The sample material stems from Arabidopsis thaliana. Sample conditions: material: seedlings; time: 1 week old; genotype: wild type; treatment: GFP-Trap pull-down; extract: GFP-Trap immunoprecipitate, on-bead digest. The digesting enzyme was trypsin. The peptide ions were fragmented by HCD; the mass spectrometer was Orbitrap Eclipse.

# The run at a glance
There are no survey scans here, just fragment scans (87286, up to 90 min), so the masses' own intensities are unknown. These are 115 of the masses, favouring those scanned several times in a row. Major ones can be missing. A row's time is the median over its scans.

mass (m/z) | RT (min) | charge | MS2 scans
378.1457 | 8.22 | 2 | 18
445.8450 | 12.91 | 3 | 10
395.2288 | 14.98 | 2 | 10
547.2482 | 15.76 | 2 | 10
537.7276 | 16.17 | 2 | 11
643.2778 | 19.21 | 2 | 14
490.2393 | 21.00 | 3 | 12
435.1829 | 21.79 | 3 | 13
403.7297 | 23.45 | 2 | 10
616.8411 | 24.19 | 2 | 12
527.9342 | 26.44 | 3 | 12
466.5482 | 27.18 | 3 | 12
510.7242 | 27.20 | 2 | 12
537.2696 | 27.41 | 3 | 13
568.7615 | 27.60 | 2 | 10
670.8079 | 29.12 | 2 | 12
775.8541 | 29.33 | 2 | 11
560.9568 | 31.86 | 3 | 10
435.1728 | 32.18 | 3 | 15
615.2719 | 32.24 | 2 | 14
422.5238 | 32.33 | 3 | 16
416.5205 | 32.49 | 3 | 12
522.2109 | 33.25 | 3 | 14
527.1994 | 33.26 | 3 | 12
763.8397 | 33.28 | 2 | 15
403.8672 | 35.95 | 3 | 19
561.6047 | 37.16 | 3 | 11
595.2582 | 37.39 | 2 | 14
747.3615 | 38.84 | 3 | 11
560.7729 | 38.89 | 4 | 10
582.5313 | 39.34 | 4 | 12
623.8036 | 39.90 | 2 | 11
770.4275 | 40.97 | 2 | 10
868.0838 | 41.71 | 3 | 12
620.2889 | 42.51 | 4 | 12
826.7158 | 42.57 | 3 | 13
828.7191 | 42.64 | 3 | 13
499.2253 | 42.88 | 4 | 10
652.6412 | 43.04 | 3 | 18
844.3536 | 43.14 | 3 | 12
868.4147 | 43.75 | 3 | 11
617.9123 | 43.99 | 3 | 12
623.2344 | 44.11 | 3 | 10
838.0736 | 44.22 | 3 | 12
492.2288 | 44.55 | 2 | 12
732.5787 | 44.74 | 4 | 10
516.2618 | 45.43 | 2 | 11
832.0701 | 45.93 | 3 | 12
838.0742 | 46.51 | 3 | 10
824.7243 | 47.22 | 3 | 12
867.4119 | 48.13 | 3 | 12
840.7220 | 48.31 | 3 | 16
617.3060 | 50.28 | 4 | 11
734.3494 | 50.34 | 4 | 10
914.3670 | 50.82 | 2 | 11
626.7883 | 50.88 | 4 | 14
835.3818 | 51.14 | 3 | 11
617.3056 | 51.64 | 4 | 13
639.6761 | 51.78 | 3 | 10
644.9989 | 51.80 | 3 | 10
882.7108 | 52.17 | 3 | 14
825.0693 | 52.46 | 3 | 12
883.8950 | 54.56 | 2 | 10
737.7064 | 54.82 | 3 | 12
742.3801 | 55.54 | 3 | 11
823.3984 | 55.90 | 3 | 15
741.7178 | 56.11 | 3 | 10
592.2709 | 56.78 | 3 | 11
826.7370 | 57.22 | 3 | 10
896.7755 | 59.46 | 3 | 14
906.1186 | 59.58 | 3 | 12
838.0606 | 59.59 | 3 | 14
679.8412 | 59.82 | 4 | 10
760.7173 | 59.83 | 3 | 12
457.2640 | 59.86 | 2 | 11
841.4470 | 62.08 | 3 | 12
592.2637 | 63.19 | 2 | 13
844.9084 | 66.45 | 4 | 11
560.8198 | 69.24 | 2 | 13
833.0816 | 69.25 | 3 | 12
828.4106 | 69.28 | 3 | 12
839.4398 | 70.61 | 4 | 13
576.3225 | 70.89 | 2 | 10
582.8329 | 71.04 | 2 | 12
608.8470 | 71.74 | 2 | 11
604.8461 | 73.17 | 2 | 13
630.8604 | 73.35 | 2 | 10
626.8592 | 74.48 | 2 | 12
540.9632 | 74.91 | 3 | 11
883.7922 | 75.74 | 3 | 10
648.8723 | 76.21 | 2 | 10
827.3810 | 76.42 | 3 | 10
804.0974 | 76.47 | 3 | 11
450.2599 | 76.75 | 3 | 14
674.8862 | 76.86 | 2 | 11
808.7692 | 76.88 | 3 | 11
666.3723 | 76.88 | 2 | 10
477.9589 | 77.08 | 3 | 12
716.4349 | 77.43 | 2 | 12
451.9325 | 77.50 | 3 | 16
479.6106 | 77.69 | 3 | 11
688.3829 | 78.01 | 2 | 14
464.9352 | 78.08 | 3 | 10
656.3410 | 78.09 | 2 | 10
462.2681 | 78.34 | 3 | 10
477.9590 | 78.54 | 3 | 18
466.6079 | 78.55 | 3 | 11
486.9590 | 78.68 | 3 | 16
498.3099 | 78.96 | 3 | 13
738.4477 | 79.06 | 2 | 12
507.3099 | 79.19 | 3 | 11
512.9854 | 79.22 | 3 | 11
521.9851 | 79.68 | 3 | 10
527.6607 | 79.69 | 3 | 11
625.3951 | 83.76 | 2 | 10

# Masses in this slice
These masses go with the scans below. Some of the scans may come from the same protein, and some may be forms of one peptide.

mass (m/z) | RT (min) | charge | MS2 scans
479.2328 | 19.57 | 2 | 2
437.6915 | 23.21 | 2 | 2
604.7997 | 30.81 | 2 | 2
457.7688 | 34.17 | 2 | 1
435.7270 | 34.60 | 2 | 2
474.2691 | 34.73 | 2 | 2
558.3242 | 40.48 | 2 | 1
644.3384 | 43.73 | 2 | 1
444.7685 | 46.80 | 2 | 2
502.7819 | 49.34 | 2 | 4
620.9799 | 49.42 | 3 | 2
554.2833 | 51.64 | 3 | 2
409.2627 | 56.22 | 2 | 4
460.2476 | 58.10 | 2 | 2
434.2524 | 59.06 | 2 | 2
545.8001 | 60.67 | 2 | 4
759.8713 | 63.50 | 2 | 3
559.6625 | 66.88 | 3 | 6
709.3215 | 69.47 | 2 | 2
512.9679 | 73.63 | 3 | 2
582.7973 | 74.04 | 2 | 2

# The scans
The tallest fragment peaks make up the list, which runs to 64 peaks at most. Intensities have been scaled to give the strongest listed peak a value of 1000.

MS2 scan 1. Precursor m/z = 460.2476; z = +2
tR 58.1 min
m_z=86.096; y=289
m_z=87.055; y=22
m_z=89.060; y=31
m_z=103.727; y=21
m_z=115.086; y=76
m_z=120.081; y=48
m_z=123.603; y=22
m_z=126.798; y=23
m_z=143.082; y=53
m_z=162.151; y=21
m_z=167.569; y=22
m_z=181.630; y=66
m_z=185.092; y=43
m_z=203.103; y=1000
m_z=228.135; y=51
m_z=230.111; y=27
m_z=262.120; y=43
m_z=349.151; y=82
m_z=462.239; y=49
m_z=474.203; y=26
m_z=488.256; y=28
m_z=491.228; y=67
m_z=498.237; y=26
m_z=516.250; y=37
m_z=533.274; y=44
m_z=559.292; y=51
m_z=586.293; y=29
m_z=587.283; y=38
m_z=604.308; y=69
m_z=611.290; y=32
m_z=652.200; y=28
Ion assignments: 203.103 [y(2)], 143.082 [b(2)], 230.111 [b(3)], 491.228 [b(5)], 604.308 [b(6)], 185.092 [y(2)-H2O], 474.203 [b(5)-NH3], 586.293 [b(6)-H2O], 587.283 [b(6)-NH3], 115.086 [a(2)], 228.135 [internal NI], 262.120 [internal FN], 349.151 [internal SFN], 86.096 [L/I immonium], 87.055 [N immonium], 120.081 [F immonium]
Putative peptide: AASFNIIPS (99%)
Protein: Glyceraldehyde-3-phosphate dehydrogenase GAPC2, cytosolic (GAPC2, Q9FX54) (or a close relative)

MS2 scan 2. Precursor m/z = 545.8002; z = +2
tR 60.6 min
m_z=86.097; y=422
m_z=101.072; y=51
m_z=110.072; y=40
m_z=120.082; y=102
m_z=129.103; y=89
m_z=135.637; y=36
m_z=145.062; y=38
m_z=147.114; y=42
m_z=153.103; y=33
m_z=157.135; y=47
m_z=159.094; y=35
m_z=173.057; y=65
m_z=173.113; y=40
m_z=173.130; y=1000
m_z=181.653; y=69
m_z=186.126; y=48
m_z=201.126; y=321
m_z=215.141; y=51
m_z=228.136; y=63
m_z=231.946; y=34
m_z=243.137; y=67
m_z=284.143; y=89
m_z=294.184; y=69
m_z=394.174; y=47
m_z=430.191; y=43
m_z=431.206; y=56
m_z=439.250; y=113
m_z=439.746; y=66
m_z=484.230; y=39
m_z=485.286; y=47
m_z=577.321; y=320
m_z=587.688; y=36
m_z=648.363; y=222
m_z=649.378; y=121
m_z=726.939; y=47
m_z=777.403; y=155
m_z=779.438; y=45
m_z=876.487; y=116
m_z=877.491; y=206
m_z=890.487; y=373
Ion assignments: 147.114 [y(1)], 294.184 [y(2)], 577.321 [y(4)], 648.363 [y(5)], 777.403 [y(6)], 890.487 [y(7)], 201.126 [b(2)], 129.103 [y(1)-H2O], 173.130 [a(2)], 215.141 [internal LE-CO], 243.137 [internal LE], 284.143 [internal PW], 86.097 [L/I immonium], 120.082 [F immonium], 159.094 [W immonium]
Putative peptide: TVLEAPWFK (99%)
Protein: 5-formyltetrahydrofolate cyclo-ligase, mitochondrial (5FCL, Q8L539)

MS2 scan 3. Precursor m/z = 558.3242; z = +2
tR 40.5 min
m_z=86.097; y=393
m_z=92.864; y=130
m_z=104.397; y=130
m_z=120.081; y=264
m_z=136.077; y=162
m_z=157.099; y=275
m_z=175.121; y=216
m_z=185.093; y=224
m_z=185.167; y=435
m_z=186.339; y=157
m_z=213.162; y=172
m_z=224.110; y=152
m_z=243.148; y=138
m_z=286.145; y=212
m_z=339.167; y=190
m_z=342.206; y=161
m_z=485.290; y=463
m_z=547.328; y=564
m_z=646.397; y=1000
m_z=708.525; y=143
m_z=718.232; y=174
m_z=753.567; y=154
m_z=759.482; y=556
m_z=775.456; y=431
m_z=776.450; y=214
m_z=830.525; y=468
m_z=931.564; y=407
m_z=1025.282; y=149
Ion assignments: 175.121 [y(1)], 547.328 [y(5)], 646.397 [y(6)], 759.482 [y(7)], 830.525 [y(8)], 931.564 [y(9)], 185.093 [b(2)], 286.145 [b(3)], 339.167 [b(4)-H2O], 157.099 [a(2)], 185.167 [internal LV-CO], 213.162 [internal LV], 86.097 [L/I immonium]
Putative peptide: SPTALVSVSVR (99%)
Protein: Probable galactinol--sucrose galactosyltransferase 2 (RFS2, Q94A08)

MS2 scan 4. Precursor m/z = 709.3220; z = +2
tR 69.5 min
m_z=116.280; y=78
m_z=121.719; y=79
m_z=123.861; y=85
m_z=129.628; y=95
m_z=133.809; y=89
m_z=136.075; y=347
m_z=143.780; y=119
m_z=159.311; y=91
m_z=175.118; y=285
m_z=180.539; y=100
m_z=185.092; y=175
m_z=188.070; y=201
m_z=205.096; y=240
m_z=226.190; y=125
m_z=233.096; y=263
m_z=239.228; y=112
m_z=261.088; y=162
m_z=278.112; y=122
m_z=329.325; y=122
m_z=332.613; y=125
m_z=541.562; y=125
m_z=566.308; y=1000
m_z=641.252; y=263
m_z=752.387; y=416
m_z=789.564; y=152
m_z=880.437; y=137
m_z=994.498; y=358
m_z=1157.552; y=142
Ion assignments: 175.118 [y(1)], 566.308 [y(4)], 752.387 [y(5)], 880.437 [y(6)], 994.498 [y(7)], 1157.552 [y(8)], 261.088 [b(2)], 233.096 [a(2)], 278.112 [internal YN], 136.075 [Y immonium]
Putative peptide: EMYNQWPFFR (99%)
Protein: Phosphoenolpyruvate carboxylase 2 (PPC2, Q5GM68)

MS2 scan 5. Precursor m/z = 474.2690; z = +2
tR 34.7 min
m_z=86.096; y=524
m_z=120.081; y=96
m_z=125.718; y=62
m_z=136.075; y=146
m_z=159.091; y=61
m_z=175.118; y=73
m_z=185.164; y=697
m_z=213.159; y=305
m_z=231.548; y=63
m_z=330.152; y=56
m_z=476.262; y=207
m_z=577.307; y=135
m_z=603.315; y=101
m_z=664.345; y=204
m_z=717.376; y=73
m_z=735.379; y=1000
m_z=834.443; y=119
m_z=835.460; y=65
Ion assignments: 175.118 [y(1)], 476.262 [y(4)], 577.307 [y(5)], 664.345 [y(6)], 735.379 [y(7)], 834.443 [y(8)], 213.159 [b(2)], 717.376 [y(7)-H2O], 185.164 [a(2)], 86.096 [L/I immonium], 120.081 [F immonium]
Putative peptide: LVASTPFGR (99%)
Protein: Asparagine--tRNA ligase, cytoplasmic 1 (SYNC1, Q9SW96)

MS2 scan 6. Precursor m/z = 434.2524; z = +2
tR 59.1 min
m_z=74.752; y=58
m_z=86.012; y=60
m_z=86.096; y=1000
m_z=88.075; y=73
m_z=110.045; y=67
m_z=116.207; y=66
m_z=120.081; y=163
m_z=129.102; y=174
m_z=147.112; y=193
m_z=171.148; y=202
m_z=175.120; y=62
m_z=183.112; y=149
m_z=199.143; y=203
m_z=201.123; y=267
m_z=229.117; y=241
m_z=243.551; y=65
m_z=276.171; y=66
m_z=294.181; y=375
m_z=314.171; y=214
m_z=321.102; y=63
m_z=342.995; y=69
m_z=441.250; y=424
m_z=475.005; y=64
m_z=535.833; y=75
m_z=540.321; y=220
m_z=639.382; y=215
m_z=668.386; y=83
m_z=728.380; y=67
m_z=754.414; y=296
Ion assignments: 147.112 [y(1)], 294.181 [y(2)], 441.250 [y(3)], 540.321 [y(4)], 639.382 [y(5)], 754.414 [y(6)], 229.117 [b(2)], 129.102 [y(1)-H2O], 276.171 [y(2)-H2O], 201.123 [a(2)], 171.148 [internal VV-CO], 199.143 [internal VV], 314.171 [internal DVV], 86.096 [L/I immonium], 120.081 [F immonium]
Putative peptide: LDVVFFK (99%)
Protein: Thioredoxin H3 (TRX3, Q42403)

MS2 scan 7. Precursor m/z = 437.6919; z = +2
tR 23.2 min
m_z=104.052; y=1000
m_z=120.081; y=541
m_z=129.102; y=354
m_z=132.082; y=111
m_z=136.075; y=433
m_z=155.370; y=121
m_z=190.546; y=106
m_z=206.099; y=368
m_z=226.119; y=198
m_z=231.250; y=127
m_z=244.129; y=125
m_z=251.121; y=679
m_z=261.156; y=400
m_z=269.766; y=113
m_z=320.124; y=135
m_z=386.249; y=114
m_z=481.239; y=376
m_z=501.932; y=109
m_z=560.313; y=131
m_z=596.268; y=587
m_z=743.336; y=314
Ion assignments: 261.156 [y(2)], 481.239 [y(4)], 596.268 [y(5)], 743.336 [y(6)], 129.102 [y(1)-H2O], 244.129 [y(2)-NH3], 251.121 [a(2)], 320.124 [internal FDG], 104.052 [M immonium], 120.081 [F immonium], 136.075 [Y immonium]
Putative peptide: MFDGYNK (99%)
Protein: S-formylglutathione hydrolase (SFGH, Q8LAS8)

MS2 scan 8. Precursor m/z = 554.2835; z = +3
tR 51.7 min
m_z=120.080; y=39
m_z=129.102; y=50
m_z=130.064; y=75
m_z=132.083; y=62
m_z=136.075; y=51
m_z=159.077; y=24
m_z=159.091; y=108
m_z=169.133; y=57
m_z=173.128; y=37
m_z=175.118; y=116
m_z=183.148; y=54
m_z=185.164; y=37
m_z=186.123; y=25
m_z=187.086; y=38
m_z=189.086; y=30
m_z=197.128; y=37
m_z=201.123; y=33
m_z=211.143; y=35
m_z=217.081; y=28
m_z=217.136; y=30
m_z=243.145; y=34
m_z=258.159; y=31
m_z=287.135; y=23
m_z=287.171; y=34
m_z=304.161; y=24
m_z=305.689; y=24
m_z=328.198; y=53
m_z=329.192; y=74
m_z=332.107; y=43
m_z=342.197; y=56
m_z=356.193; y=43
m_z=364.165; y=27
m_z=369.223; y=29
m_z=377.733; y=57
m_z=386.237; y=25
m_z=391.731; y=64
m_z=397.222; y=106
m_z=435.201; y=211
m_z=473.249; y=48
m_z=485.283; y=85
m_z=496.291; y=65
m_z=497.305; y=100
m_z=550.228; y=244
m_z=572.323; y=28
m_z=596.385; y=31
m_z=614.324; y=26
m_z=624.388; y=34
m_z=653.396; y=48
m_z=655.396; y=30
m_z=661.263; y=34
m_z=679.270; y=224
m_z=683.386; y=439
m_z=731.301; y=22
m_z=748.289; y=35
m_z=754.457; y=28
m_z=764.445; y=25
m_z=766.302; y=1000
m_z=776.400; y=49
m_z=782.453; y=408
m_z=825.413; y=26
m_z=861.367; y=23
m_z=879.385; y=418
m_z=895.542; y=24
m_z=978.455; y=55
Ion assignments: 175.118 [y(1)], 304.161 [y(2)], 435.201 [y(3)], 550.228 [y(4)], 679.270 [y(5)], 766.302 [y(6)], 879.385 [y(7)], 978.455 [y(8)], 159.077 [b(2)], 287.171 [b(3)], 497.305 [b(5)], 683.386 [b(6)], 342.197 [b(6) 2+], 782.453 [b(7)], 391.731 [b(7) 2+], 895.542 [b(8)], 287.135 [y(2)-NH3], 661.263 [y(5)-H2O], 748.289 [y(6)-H2O], 861.367 [y(7)-H2O], 764.445 [b(7)-H2O], 655.396 [a(6)], 754.457 [a(7)], 173.128 [internal IS-CO], 183.148 [internal PI-CO], 186.123 [internal GK], 189.086 [internal SE-CO], 201.123 [internal IS], 211.143 [internal PI], 217.081 [internal SE], 332.107 [internal SED], 397.222 [internal PIW], 496.291 [internal PIWV], 159.091 [W immonium]
Putative peptide: TGKPIWVISEDMER (99%)
Protein: Chloroplastic ATP-dependent Clp protease proteolytic subunit 1 (clpP1, P56772)

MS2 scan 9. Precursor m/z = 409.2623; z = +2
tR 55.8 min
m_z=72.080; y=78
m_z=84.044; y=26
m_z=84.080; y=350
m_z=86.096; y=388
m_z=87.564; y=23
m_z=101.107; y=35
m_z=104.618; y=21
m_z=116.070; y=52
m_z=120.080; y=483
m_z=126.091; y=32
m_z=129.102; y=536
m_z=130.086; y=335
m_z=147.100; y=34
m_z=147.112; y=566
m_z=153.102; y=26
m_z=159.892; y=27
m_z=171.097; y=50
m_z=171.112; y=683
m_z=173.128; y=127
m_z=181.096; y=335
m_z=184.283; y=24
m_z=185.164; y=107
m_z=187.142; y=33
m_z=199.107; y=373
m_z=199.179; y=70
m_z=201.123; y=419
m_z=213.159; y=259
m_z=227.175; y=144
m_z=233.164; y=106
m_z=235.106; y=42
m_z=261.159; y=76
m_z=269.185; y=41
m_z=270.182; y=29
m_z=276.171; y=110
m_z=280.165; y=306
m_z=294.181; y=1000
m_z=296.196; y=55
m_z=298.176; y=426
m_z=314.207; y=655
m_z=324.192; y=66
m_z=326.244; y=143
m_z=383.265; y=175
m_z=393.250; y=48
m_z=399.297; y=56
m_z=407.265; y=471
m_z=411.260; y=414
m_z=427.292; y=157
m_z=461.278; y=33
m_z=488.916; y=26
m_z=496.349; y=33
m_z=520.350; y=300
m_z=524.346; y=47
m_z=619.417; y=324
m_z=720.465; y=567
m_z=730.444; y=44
Ion assignments: 147.112 [y(1)], 294.181 [y(2)], 407.265 [y(3)], 720.465 [y(6)], 411.260 [b(4)], 524.346 [b(5)], 129.102 [y(1)-H2O], 130.086 [y(1)-NH3], 276.171 [y(2)-H2O], 393.250 [b(4)-H2O], 383.265 [a(4)], 496.349 [a(5)], 296.196 [internal IIS-H2O], 314.207 [internal IIS], 427.292 [internal IISL], 461.278 [internal ISLF], 84.080 [K-NH3 immonium], 86.096 [L/I immonium], 101.107 [K immonium], 120.080 [F immonium]
Putative peptide: PIISLFK (35%); else SPLILFK (10%); else SPILLFK (10%)
Protein: Monodehydroascorbate reductase 2 (MDAR2, Q93WJ8), if the peptide is right

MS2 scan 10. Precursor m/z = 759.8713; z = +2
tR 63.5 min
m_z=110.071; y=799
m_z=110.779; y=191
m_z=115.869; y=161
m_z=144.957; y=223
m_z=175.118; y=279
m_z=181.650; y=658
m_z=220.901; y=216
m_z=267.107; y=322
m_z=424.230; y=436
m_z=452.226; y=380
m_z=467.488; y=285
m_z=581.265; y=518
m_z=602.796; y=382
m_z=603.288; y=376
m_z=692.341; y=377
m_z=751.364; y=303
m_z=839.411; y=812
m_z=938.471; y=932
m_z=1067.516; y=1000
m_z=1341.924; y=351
Ion assignments: 175.118 [y(1)], 692.341 [y(6)], 839.411 [y(7)], 938.471 [y(8)], 1067.516 [y(9)], 602.796 [y(10) 2+], 452.226 [b(5)], 581.265 [b(6)], 424.230 [a(5)], 751.364 [p-NH3 2+], 267.107 [internal HE], 110.071 [H immonium]
Putative peptide: GGSLHEVFSELMGR (90%)
Protein: Pyruvate dehydrogenase E1 component subunit alpha-1, mitochondrial (E1 ALPHA, P52901)

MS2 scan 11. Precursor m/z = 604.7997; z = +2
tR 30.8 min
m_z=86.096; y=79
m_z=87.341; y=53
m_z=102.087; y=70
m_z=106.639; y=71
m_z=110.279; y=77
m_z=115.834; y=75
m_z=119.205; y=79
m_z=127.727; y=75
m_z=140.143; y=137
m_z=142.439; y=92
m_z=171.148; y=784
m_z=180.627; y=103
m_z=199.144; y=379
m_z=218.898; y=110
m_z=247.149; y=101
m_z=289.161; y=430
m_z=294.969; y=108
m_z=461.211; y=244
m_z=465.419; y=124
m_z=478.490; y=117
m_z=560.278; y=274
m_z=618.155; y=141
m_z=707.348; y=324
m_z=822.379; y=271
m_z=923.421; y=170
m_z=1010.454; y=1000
Ion assignments: 289.161 [y(2)], 461.211 [y(4)], 560.278 [y(5)], 707.348 [y(6)], 822.379 [y(7)], 923.421 [y(8)], 1010.454 [y(9)], 199.144 [b(2)], 171.148 [a(2)]
Putative peptide: VVSTDFVGDNR (99%)
Protein: Glyceraldehyde-3-phosphate dehydrogenase GAPC2, cytosolic (GAPC2, Q9FX54) (or a close relative)

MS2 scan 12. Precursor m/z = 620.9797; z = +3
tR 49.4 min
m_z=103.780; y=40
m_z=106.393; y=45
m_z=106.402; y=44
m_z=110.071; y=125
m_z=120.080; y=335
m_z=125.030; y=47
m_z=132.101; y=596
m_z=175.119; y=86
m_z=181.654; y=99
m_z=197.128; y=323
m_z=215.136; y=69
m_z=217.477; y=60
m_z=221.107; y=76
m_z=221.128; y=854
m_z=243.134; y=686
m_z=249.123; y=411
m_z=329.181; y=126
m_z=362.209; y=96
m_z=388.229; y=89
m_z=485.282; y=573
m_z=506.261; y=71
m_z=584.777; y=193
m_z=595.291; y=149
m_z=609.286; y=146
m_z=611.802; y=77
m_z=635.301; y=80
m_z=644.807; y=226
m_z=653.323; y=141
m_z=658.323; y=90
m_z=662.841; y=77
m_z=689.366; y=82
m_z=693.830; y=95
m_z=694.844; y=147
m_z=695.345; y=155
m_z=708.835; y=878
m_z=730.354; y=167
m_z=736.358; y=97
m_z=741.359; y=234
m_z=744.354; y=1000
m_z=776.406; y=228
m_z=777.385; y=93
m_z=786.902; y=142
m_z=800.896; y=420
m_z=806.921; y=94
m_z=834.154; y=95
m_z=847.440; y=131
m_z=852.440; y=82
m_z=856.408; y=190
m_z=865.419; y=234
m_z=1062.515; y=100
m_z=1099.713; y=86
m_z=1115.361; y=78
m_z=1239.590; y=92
Ion assignments: 132.101 [y(1)], 249.123 [b(2)], 362.209 [b(3)], 856.408 [b(7)], 609.286 [b(10) 2+], 644.807 [b(11) 2+], 708.835 [b(12) 2+], 744.354 [b(13) 2+], 800.896 [b(14) 2+], 865.419 [b(15) 2+], 243.134 [y(2)-H2O], 741.359 [y(13)-H2O 2+], 1062.515 [b(9)-H2O], 221.128 [a(2)], 110.071 [H immonium], 120.080 [F immonium]
Putative peptide: TFIEDHISHHAQALEL (99%)
Protein: S-formylglutathione hydrolase (SFGH, Q8LAS8)

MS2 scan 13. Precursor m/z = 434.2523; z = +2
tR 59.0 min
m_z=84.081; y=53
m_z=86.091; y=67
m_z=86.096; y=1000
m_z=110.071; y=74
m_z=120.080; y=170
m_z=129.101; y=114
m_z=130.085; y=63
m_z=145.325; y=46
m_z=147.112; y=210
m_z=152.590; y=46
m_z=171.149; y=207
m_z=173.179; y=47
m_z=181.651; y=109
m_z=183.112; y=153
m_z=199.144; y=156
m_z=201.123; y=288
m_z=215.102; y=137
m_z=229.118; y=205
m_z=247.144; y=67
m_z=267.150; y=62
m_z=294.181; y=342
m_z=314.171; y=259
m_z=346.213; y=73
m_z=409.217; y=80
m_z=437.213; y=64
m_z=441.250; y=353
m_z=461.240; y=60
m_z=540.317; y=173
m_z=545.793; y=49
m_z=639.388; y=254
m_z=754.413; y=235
The same precursor as scan 6 and at about the same time. Shared peaks include that scan's b(2), y(1), y(2), y(3), y(4), y(5) and y(6).
Ion assignments: 147.112 [y(1)], 294.181 [y(2)], 441.250 [y(3)], 540.317 [y(4)], 639.388 [y(5)], 754.413 [y(6)], 229.118 [b(2)], 129.101 [y(1)-H2O], 130.085 [y(1)-NH3], 201.123 [a(2)], 171.149 [internal VV-CO], 199.144 [internal VV], 215.102 [internal DV], 247.144 [internal VF], 314.171 [internal DVV], 346.213 [internal VVF], 461.240 [internal DVVF], 84.081 [K-NH3 immonium], 86.096 [L/I immonium], 120.080 [F immonium]
Putative peptide: LDVVFFK (99%)
Protein: Thioredoxin H3 (TRX3, Q42403)

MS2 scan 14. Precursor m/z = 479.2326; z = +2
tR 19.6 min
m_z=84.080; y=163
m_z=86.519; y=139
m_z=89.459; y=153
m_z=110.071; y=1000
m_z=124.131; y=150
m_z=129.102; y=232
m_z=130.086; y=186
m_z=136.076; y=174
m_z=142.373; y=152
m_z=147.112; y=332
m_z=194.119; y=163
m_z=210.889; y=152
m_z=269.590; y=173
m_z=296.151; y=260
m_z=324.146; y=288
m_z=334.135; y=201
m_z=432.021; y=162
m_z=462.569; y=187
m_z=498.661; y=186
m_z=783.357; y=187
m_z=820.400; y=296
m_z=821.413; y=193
Ion assignments: no ion series assigned
Putative peptide: unidentified

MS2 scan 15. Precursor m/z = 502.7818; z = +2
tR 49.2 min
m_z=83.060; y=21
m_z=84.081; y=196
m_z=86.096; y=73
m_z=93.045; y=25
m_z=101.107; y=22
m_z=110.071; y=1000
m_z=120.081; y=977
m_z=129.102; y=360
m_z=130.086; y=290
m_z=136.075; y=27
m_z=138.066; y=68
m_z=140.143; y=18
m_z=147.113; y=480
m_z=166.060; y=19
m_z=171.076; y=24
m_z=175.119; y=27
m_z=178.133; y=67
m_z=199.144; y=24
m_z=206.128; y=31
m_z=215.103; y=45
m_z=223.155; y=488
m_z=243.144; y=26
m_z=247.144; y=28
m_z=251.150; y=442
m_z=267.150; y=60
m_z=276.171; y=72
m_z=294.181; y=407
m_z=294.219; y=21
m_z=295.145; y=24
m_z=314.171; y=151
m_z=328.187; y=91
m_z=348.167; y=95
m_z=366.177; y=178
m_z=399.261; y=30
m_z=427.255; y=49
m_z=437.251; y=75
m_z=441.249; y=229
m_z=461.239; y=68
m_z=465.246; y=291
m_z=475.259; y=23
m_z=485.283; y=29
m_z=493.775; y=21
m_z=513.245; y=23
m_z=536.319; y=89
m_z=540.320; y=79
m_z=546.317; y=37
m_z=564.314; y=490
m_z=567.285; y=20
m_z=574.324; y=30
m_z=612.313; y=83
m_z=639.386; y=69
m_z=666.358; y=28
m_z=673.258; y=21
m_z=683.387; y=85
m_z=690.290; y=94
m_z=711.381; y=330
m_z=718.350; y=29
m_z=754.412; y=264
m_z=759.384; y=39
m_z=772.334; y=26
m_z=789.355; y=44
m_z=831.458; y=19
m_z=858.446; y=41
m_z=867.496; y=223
Compared with scan 6, the neutral mass is about 137.06 Da heavier. The peaks in common include that scan's y(1), y(2), y(3), y(4), y(5) and y(6). Moved by the same mass: scan 6's b(2) to 366.177 (b(3) here).
Ion assignments: 147.113 [y(1)], 294.181 [y(2)], 441.249 [y(3)], 540.320 [y(4)], 639.386 [y(5)], 754.412 [y(6)], 867.496 [y(7)], 251.150 [b(2)], 366.177 [b(3)], 465.246 [b(4)], 564.314 [b(5)], 711.381 [b(6)], 858.446 [b(7)], 129.102 [y(1)-H2O], 130.086 [y(1)-NH3], 276.171 [y(2)-H2O], 348.167 [b(3)-H2O], 223.155 [a(2)], 437.251 [a(4)], 536.319 [a(5)], 683.387 [a(6)], 493.775 [p-H2O 2+], 199.144 [internal VV], 215.103 [internal DV], 247.144 [internal VF], 267.150 [internal FF-CO], 295.145 [internal FF], 314.171 [internal DVV], 328.187 [internal LDV], 427.255 [internal LDVV], 461.239 [internal DVVF], 84.081 [K-NH3 immonium], 86.096 [L/I immonium], 101.107 [K immonium], 110.071 [H immonium], 120.081 [F immonium]
Putative peptide: HLDVVFFK (99%)
Protein: Thioredoxin H3 (TRX3, Q42403)

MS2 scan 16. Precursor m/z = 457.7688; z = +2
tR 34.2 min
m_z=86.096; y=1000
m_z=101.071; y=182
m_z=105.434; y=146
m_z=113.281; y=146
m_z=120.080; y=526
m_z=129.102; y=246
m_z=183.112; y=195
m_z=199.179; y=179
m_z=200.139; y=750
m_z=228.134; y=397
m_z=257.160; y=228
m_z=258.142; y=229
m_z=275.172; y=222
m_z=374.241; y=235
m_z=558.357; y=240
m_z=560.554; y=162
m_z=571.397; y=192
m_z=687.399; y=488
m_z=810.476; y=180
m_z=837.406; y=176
Ion assignments: 275.172 [y(2)], 374.241 [y(3)], 558.357 [y(5)], 687.399 [y(6)], 228.134 [b(2)], 129.102 [y(1)-H2O], 257.160 [y(2)-H2O], 258.142 [y(2)-NH3], 200.139 [a(2)], 86.096 [L/I immonium], 101.071 [Q immonium]
Putative peptide: NLEALVQK (98%)
Protein: Metallo-beta-lactamase domain-containing protein (At4g33540, A0A5S9XYR1)

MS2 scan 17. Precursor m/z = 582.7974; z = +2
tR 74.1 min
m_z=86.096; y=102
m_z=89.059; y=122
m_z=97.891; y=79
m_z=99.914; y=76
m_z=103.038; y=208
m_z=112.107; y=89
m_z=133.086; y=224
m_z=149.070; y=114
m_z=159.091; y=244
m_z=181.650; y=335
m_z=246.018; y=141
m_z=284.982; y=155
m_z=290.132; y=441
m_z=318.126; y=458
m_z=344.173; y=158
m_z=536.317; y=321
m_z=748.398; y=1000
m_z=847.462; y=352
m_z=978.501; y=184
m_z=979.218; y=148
Ion assignments: 536.317 [y(4)], 748.398 [y(6)], 847.462 [y(7)], 978.501 [y(8)], 318.126 [b(2)], 290.132 [a(2)], 86.096 [L/I immonium], 159.091 [W immonium]
Putative peptide: WMVPDLFTR (99%)
Protein: Metallo-beta-lactamase domain-containing protein (At4g33540, A0A5S9XYR1)

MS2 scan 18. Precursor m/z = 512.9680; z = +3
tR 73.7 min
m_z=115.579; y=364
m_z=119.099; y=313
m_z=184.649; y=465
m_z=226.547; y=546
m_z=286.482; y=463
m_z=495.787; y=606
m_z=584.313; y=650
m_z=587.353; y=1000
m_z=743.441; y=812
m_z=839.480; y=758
Ion assignments: 587.353 [y(5)], 743.441 [y(7)], 584.313 [b(5)]
Putative peptide: SLHVFPIGVLEGLR (60%)
Protein: Probable galactinol--sucrose galactosyltransferase 2 (RFS2, Q94A08), if the peptide is right

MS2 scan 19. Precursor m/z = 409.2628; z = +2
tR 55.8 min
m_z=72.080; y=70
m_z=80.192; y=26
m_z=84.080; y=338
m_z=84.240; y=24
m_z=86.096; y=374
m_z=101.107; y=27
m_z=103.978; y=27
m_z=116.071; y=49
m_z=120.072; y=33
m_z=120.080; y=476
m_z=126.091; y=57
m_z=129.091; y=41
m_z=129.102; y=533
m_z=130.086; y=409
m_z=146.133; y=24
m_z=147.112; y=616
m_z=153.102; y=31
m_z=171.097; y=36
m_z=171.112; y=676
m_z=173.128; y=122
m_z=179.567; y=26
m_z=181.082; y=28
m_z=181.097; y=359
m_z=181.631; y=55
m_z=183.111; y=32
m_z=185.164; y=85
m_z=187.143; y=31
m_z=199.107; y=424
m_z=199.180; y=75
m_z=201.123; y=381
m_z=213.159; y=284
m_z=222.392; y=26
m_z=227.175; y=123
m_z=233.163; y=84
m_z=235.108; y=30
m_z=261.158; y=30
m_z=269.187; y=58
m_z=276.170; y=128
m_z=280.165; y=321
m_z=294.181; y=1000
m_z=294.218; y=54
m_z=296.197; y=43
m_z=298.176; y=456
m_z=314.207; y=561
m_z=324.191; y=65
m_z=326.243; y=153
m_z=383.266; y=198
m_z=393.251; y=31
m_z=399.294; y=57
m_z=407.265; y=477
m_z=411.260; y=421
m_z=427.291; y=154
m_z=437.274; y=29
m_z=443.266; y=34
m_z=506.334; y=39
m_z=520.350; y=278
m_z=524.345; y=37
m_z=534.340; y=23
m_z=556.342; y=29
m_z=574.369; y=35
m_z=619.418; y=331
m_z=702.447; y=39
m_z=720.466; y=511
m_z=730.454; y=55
Ion assignments: 147.112 [y(1)], 294.181 [y(2)], 407.265 [y(3)], 720.466 [y(6)], 411.260 [b(4)], 524.345 [b(5)], 129.102 [y(1)-H2O], 130.086 [y(1)-NH3], 276.170 [y(2)-H2O], 393.251 [b(4)-H2O], 506.334 [b(5)-H2O], 383.266 [a(4)], 296.197 [internal IIS-H2O], 314.207 [internal IIS], 427.291 [internal IISL], 84.080 [K-NH3 immonium], 86.096 [L/I immonium], 101.107 [K immonium], 120.080 [F immonium]
Putative peptide: PIISLFK (45%); else SPLILFK (5%); else SPILLFK (5%)
Protein: Monodehydroascorbate reductase 2 (MDAR2, Q93WJ8), if the peptide is right

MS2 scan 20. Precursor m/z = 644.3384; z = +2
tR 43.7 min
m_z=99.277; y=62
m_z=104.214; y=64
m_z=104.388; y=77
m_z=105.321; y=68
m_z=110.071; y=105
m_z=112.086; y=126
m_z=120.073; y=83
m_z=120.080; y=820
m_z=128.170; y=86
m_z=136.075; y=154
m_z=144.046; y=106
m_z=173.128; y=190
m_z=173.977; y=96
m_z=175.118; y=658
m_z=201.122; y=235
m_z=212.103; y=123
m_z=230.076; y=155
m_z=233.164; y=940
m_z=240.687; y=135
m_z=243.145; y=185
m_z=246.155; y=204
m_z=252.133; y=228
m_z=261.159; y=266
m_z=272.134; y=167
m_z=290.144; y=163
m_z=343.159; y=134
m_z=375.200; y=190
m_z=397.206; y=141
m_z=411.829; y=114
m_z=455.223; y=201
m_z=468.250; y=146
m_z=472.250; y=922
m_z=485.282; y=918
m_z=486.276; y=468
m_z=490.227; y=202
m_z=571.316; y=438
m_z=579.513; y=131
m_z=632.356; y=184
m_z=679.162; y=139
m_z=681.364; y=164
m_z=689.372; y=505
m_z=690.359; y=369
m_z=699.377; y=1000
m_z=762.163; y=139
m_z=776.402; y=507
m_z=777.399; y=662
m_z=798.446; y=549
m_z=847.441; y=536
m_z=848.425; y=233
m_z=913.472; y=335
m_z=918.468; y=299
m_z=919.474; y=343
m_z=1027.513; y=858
Ion assignments: 175.118 [y(1)], 246.155 [y(2)], 472.250 [y(4)], 571.316 [y(5)], 699.377 [y(6)], 798.446 [y(7)], 1027.513 [y(9)], 261.159 [b(2)], 375.200 [b(3)], 490.227 [b(4)], 913.472 [b(8)], 455.223 [y(4)-NH3], 681.364 [y(6)-H2O], 233.164 [a(2)], 230.076 [internal ND], 343.159 [internal LND], 397.206 [internal VPEA], 112.086 [R-NH3 immonium], 120.080 [F immonium]
Putative peptide: FLNDVQVPEAR (99%)
Protein: Ribonucleoside-diphosphate reductase small chain A (RNR2A, P50651)

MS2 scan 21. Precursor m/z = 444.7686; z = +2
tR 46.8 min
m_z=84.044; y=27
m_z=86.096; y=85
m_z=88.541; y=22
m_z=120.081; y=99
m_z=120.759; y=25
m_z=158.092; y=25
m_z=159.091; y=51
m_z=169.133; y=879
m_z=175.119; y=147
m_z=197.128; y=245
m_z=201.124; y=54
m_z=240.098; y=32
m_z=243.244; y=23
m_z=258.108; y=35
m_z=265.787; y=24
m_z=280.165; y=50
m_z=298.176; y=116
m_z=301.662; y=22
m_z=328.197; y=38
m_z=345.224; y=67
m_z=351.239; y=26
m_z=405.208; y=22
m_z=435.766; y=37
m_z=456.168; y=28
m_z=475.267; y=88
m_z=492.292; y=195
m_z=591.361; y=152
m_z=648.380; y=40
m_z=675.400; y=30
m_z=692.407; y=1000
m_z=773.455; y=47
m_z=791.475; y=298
Ion assignments: 175.119 [y(1)], 345.224 [y(3)], 492.292 [y(4)], 591.361 [y(5)], 692.407 [y(6)], 791.475 [y(7)], 197.128 [b(2)], 298.176 [b(3)], 158.092 [y(1)-NH3], 328.197 [y(3)-NH3], 475.267 [y(4)-NH3], 280.165 [b(3)-H2O], 169.133 [a(2)], 435.766 [p-H2O 2+], 201.124 [internal VT], 86.096 [L/I immonium], 120.081 [F immonium]
Putative peptide: PVTVFGIR (99%)
Protein: Glyceraldehyde-3-phosphate dehydrogenase GAPC2, cytosolic (GAPC2, Q9FX54) (or a close relative)

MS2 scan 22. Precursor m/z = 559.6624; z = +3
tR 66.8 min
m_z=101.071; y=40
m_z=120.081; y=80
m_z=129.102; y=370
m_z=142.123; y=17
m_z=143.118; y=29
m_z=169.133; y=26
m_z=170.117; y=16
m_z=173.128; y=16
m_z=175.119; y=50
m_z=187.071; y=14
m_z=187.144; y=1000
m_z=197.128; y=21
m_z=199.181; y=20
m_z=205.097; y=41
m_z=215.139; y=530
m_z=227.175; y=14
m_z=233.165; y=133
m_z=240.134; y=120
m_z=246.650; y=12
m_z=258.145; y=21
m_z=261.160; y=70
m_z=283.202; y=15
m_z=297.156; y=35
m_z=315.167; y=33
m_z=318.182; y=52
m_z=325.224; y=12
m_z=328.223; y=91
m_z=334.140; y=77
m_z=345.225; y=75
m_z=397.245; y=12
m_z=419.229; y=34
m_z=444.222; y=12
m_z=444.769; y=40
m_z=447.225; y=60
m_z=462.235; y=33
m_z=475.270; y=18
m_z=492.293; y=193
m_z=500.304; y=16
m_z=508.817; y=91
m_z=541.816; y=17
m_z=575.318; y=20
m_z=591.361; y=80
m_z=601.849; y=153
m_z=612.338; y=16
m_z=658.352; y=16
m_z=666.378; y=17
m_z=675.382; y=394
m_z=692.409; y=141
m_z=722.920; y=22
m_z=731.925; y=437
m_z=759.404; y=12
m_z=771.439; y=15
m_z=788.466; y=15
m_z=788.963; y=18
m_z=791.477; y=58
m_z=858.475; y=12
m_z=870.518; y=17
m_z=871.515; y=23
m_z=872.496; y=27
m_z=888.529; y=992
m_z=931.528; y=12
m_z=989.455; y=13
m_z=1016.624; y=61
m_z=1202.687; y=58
Against scan 21, the neutral mass is about 788.44 Da heavier. The peaks in common include scan 21's y(1), y(3), y(4), y(5), y(6) and y(7).
Ion assignments: 175.119 [y(1)], 345.225 [y(3)], 492.293 [y(4)], 246.650 [y(4) 2+], 591.361 [y(5)], 692.409 [y(6)], 791.477 [y(7)], 888.529 [y(8)], 444.769 [y(8) 2+], 1016.624 [y(9)], 508.817 [y(9) 2+], 1202.687 [y(11)], 601.849 [y(11) 2+], 675.382 [y(12) 2+], 731.925 [y(13) 2+], 788.466 [y(14) 2+], 215.139 [b(2)], 328.223 [b(3)], 475.270 [y(4)-NH3], 870.518 [y(8)-H2O], 500.304 [y(9)-NH3 2+], 666.378 [y(12)-H2O 2+], 722.920 [y(13)-H2O 2+], 197.128 [b(2)-H2O], 771.439 [b(7)-H2O], 187.144 [a(2)], 187.071 [internal GE], 199.181 [internal LL-CO], 205.097 [internal FG], 227.175 [internal LL], 233.165 [internal LF-CO], 240.134 [internal EK-H2O], 258.145 [internal EK], 261.160 [internal LF], 297.156 [internal GEK-H2O], 315.167 [internal GEK], 318.182 [internal LFG], 325.224 [internal KPV], 334.140 [internal FGE], 397.245 [internal PVTV], 447.225 [internal LFGE], 462.235 [internal FGEK], 120.081 [F immonium], 788.963 [y(14) 2+ 13C]
Putative peptide: TLLFGEKPVTVFGIR (99%)
Protein: Glyceraldehyde-3-phosphate dehydrogenase GAPC2, cytosolic (GAPC2, Q9FX54) (or a close relative)

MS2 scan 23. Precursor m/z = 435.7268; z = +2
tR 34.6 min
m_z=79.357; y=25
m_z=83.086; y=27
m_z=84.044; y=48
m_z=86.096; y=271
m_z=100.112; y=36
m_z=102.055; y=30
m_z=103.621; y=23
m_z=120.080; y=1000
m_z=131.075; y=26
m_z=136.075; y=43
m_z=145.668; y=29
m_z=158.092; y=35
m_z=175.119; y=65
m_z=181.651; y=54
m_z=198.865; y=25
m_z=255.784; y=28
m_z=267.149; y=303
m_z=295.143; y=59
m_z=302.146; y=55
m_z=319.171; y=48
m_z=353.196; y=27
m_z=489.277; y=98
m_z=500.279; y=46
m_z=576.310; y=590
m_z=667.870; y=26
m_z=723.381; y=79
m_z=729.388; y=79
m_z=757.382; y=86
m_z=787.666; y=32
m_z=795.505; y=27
Ion assignments: 175.119 [y(1)], 319.171 [y(3)], 489.277 [y(5)], 576.310 [y(6)], 723.381 [y(7)], 295.143 [b(2)], 158.092 [y(1)-NH3], 302.146 [y(3)-NH3], 267.149 [a(2)], 86.096 [L/I immonium], 120.080 [F immonium]
Putative peptide: FFSGIGSR (95%)
Protein: Protein EARLY STARVATION 1, chloroplastic (ESV1, F4I9G2)

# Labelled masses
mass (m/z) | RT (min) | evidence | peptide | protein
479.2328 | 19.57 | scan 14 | unlabelled | -
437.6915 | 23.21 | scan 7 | MFDGYNK | SFGH
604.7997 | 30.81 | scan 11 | VVSTDFVGDNR | GAPC2 (or a close relative)
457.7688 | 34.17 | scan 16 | NLEALVQK | Metallo-beta-lactamase domain-containing protein (A0A5S9XYR1)
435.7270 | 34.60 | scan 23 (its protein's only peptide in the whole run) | FFSGIGSR | ESV1 (rests on one peptide)
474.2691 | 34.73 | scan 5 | LVASTPFGR | SYNC1
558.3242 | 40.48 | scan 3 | SPTALVSVSVR | RFS2
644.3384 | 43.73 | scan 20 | FLNDVQVPEAR | RNR2A
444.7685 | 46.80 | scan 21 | PVTVFGIR | GAPC2 (or a close relative)
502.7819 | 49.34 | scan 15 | HLDVVFFK | TRX3
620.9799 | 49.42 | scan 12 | TFIEDHISHHAQALEL | SFGH
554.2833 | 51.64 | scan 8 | TGKPIWVISEDMER | clpP1
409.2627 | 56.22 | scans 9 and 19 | PIISLFK (only a guess) | MDAR2, if the peptide is right
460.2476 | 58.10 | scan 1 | AASFNIIPS | GAPC2 (or a close relative)
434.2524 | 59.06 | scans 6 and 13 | LDVVFFK | TRX3
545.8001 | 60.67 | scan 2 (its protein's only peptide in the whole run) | TVLEAPWFK | 5FCL (rests on one peptide)
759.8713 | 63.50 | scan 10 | GGSLHEVFSELMGR | E1 ALPHA
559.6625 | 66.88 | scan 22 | TLLFGEKPVTVFGIR | GAPC2 (or a close relative)
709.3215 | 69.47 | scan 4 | EMYNQWPFFR | PPC2
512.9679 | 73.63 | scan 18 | SLHVFPIGVLEGLR (uncertain) | RFS2, if the peptide is right
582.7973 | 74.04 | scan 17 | WMVPDLFTR | Metallo-beta-lactamase domain-containing protein (A0A5S9XYR1)

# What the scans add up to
- Scans 1, 11, 21 and 22: 4 peptides of Glyceraldehyde-3-phosphate dehydrogenase GAPC2, cytosolic (GAPC2, Q9FX54). These scans cover residues 70-84, 205-213 and 285-295 of its 338 residues. Each could also come from a close relative.
- Scans 6, 13 and 15: 2 peptides of Thioredoxin H3 (TRX3, Q42403). These scans cover residues 56-63 of its 118 residues.
- Scans 7 and 12: 2 peptides of S-formylglutathione hydrolase (SFGH, Q8LAS8). These scans cover residues 13-19 and 269-284 of its 284 residues.
- Scans 16 and 17: 2 peptides of Metallo-beta-lactamase domain-containing protein (At4g33540, A0A5S9XYR1). These scans cover residues 80-88 and 333-340 of its 355 residues.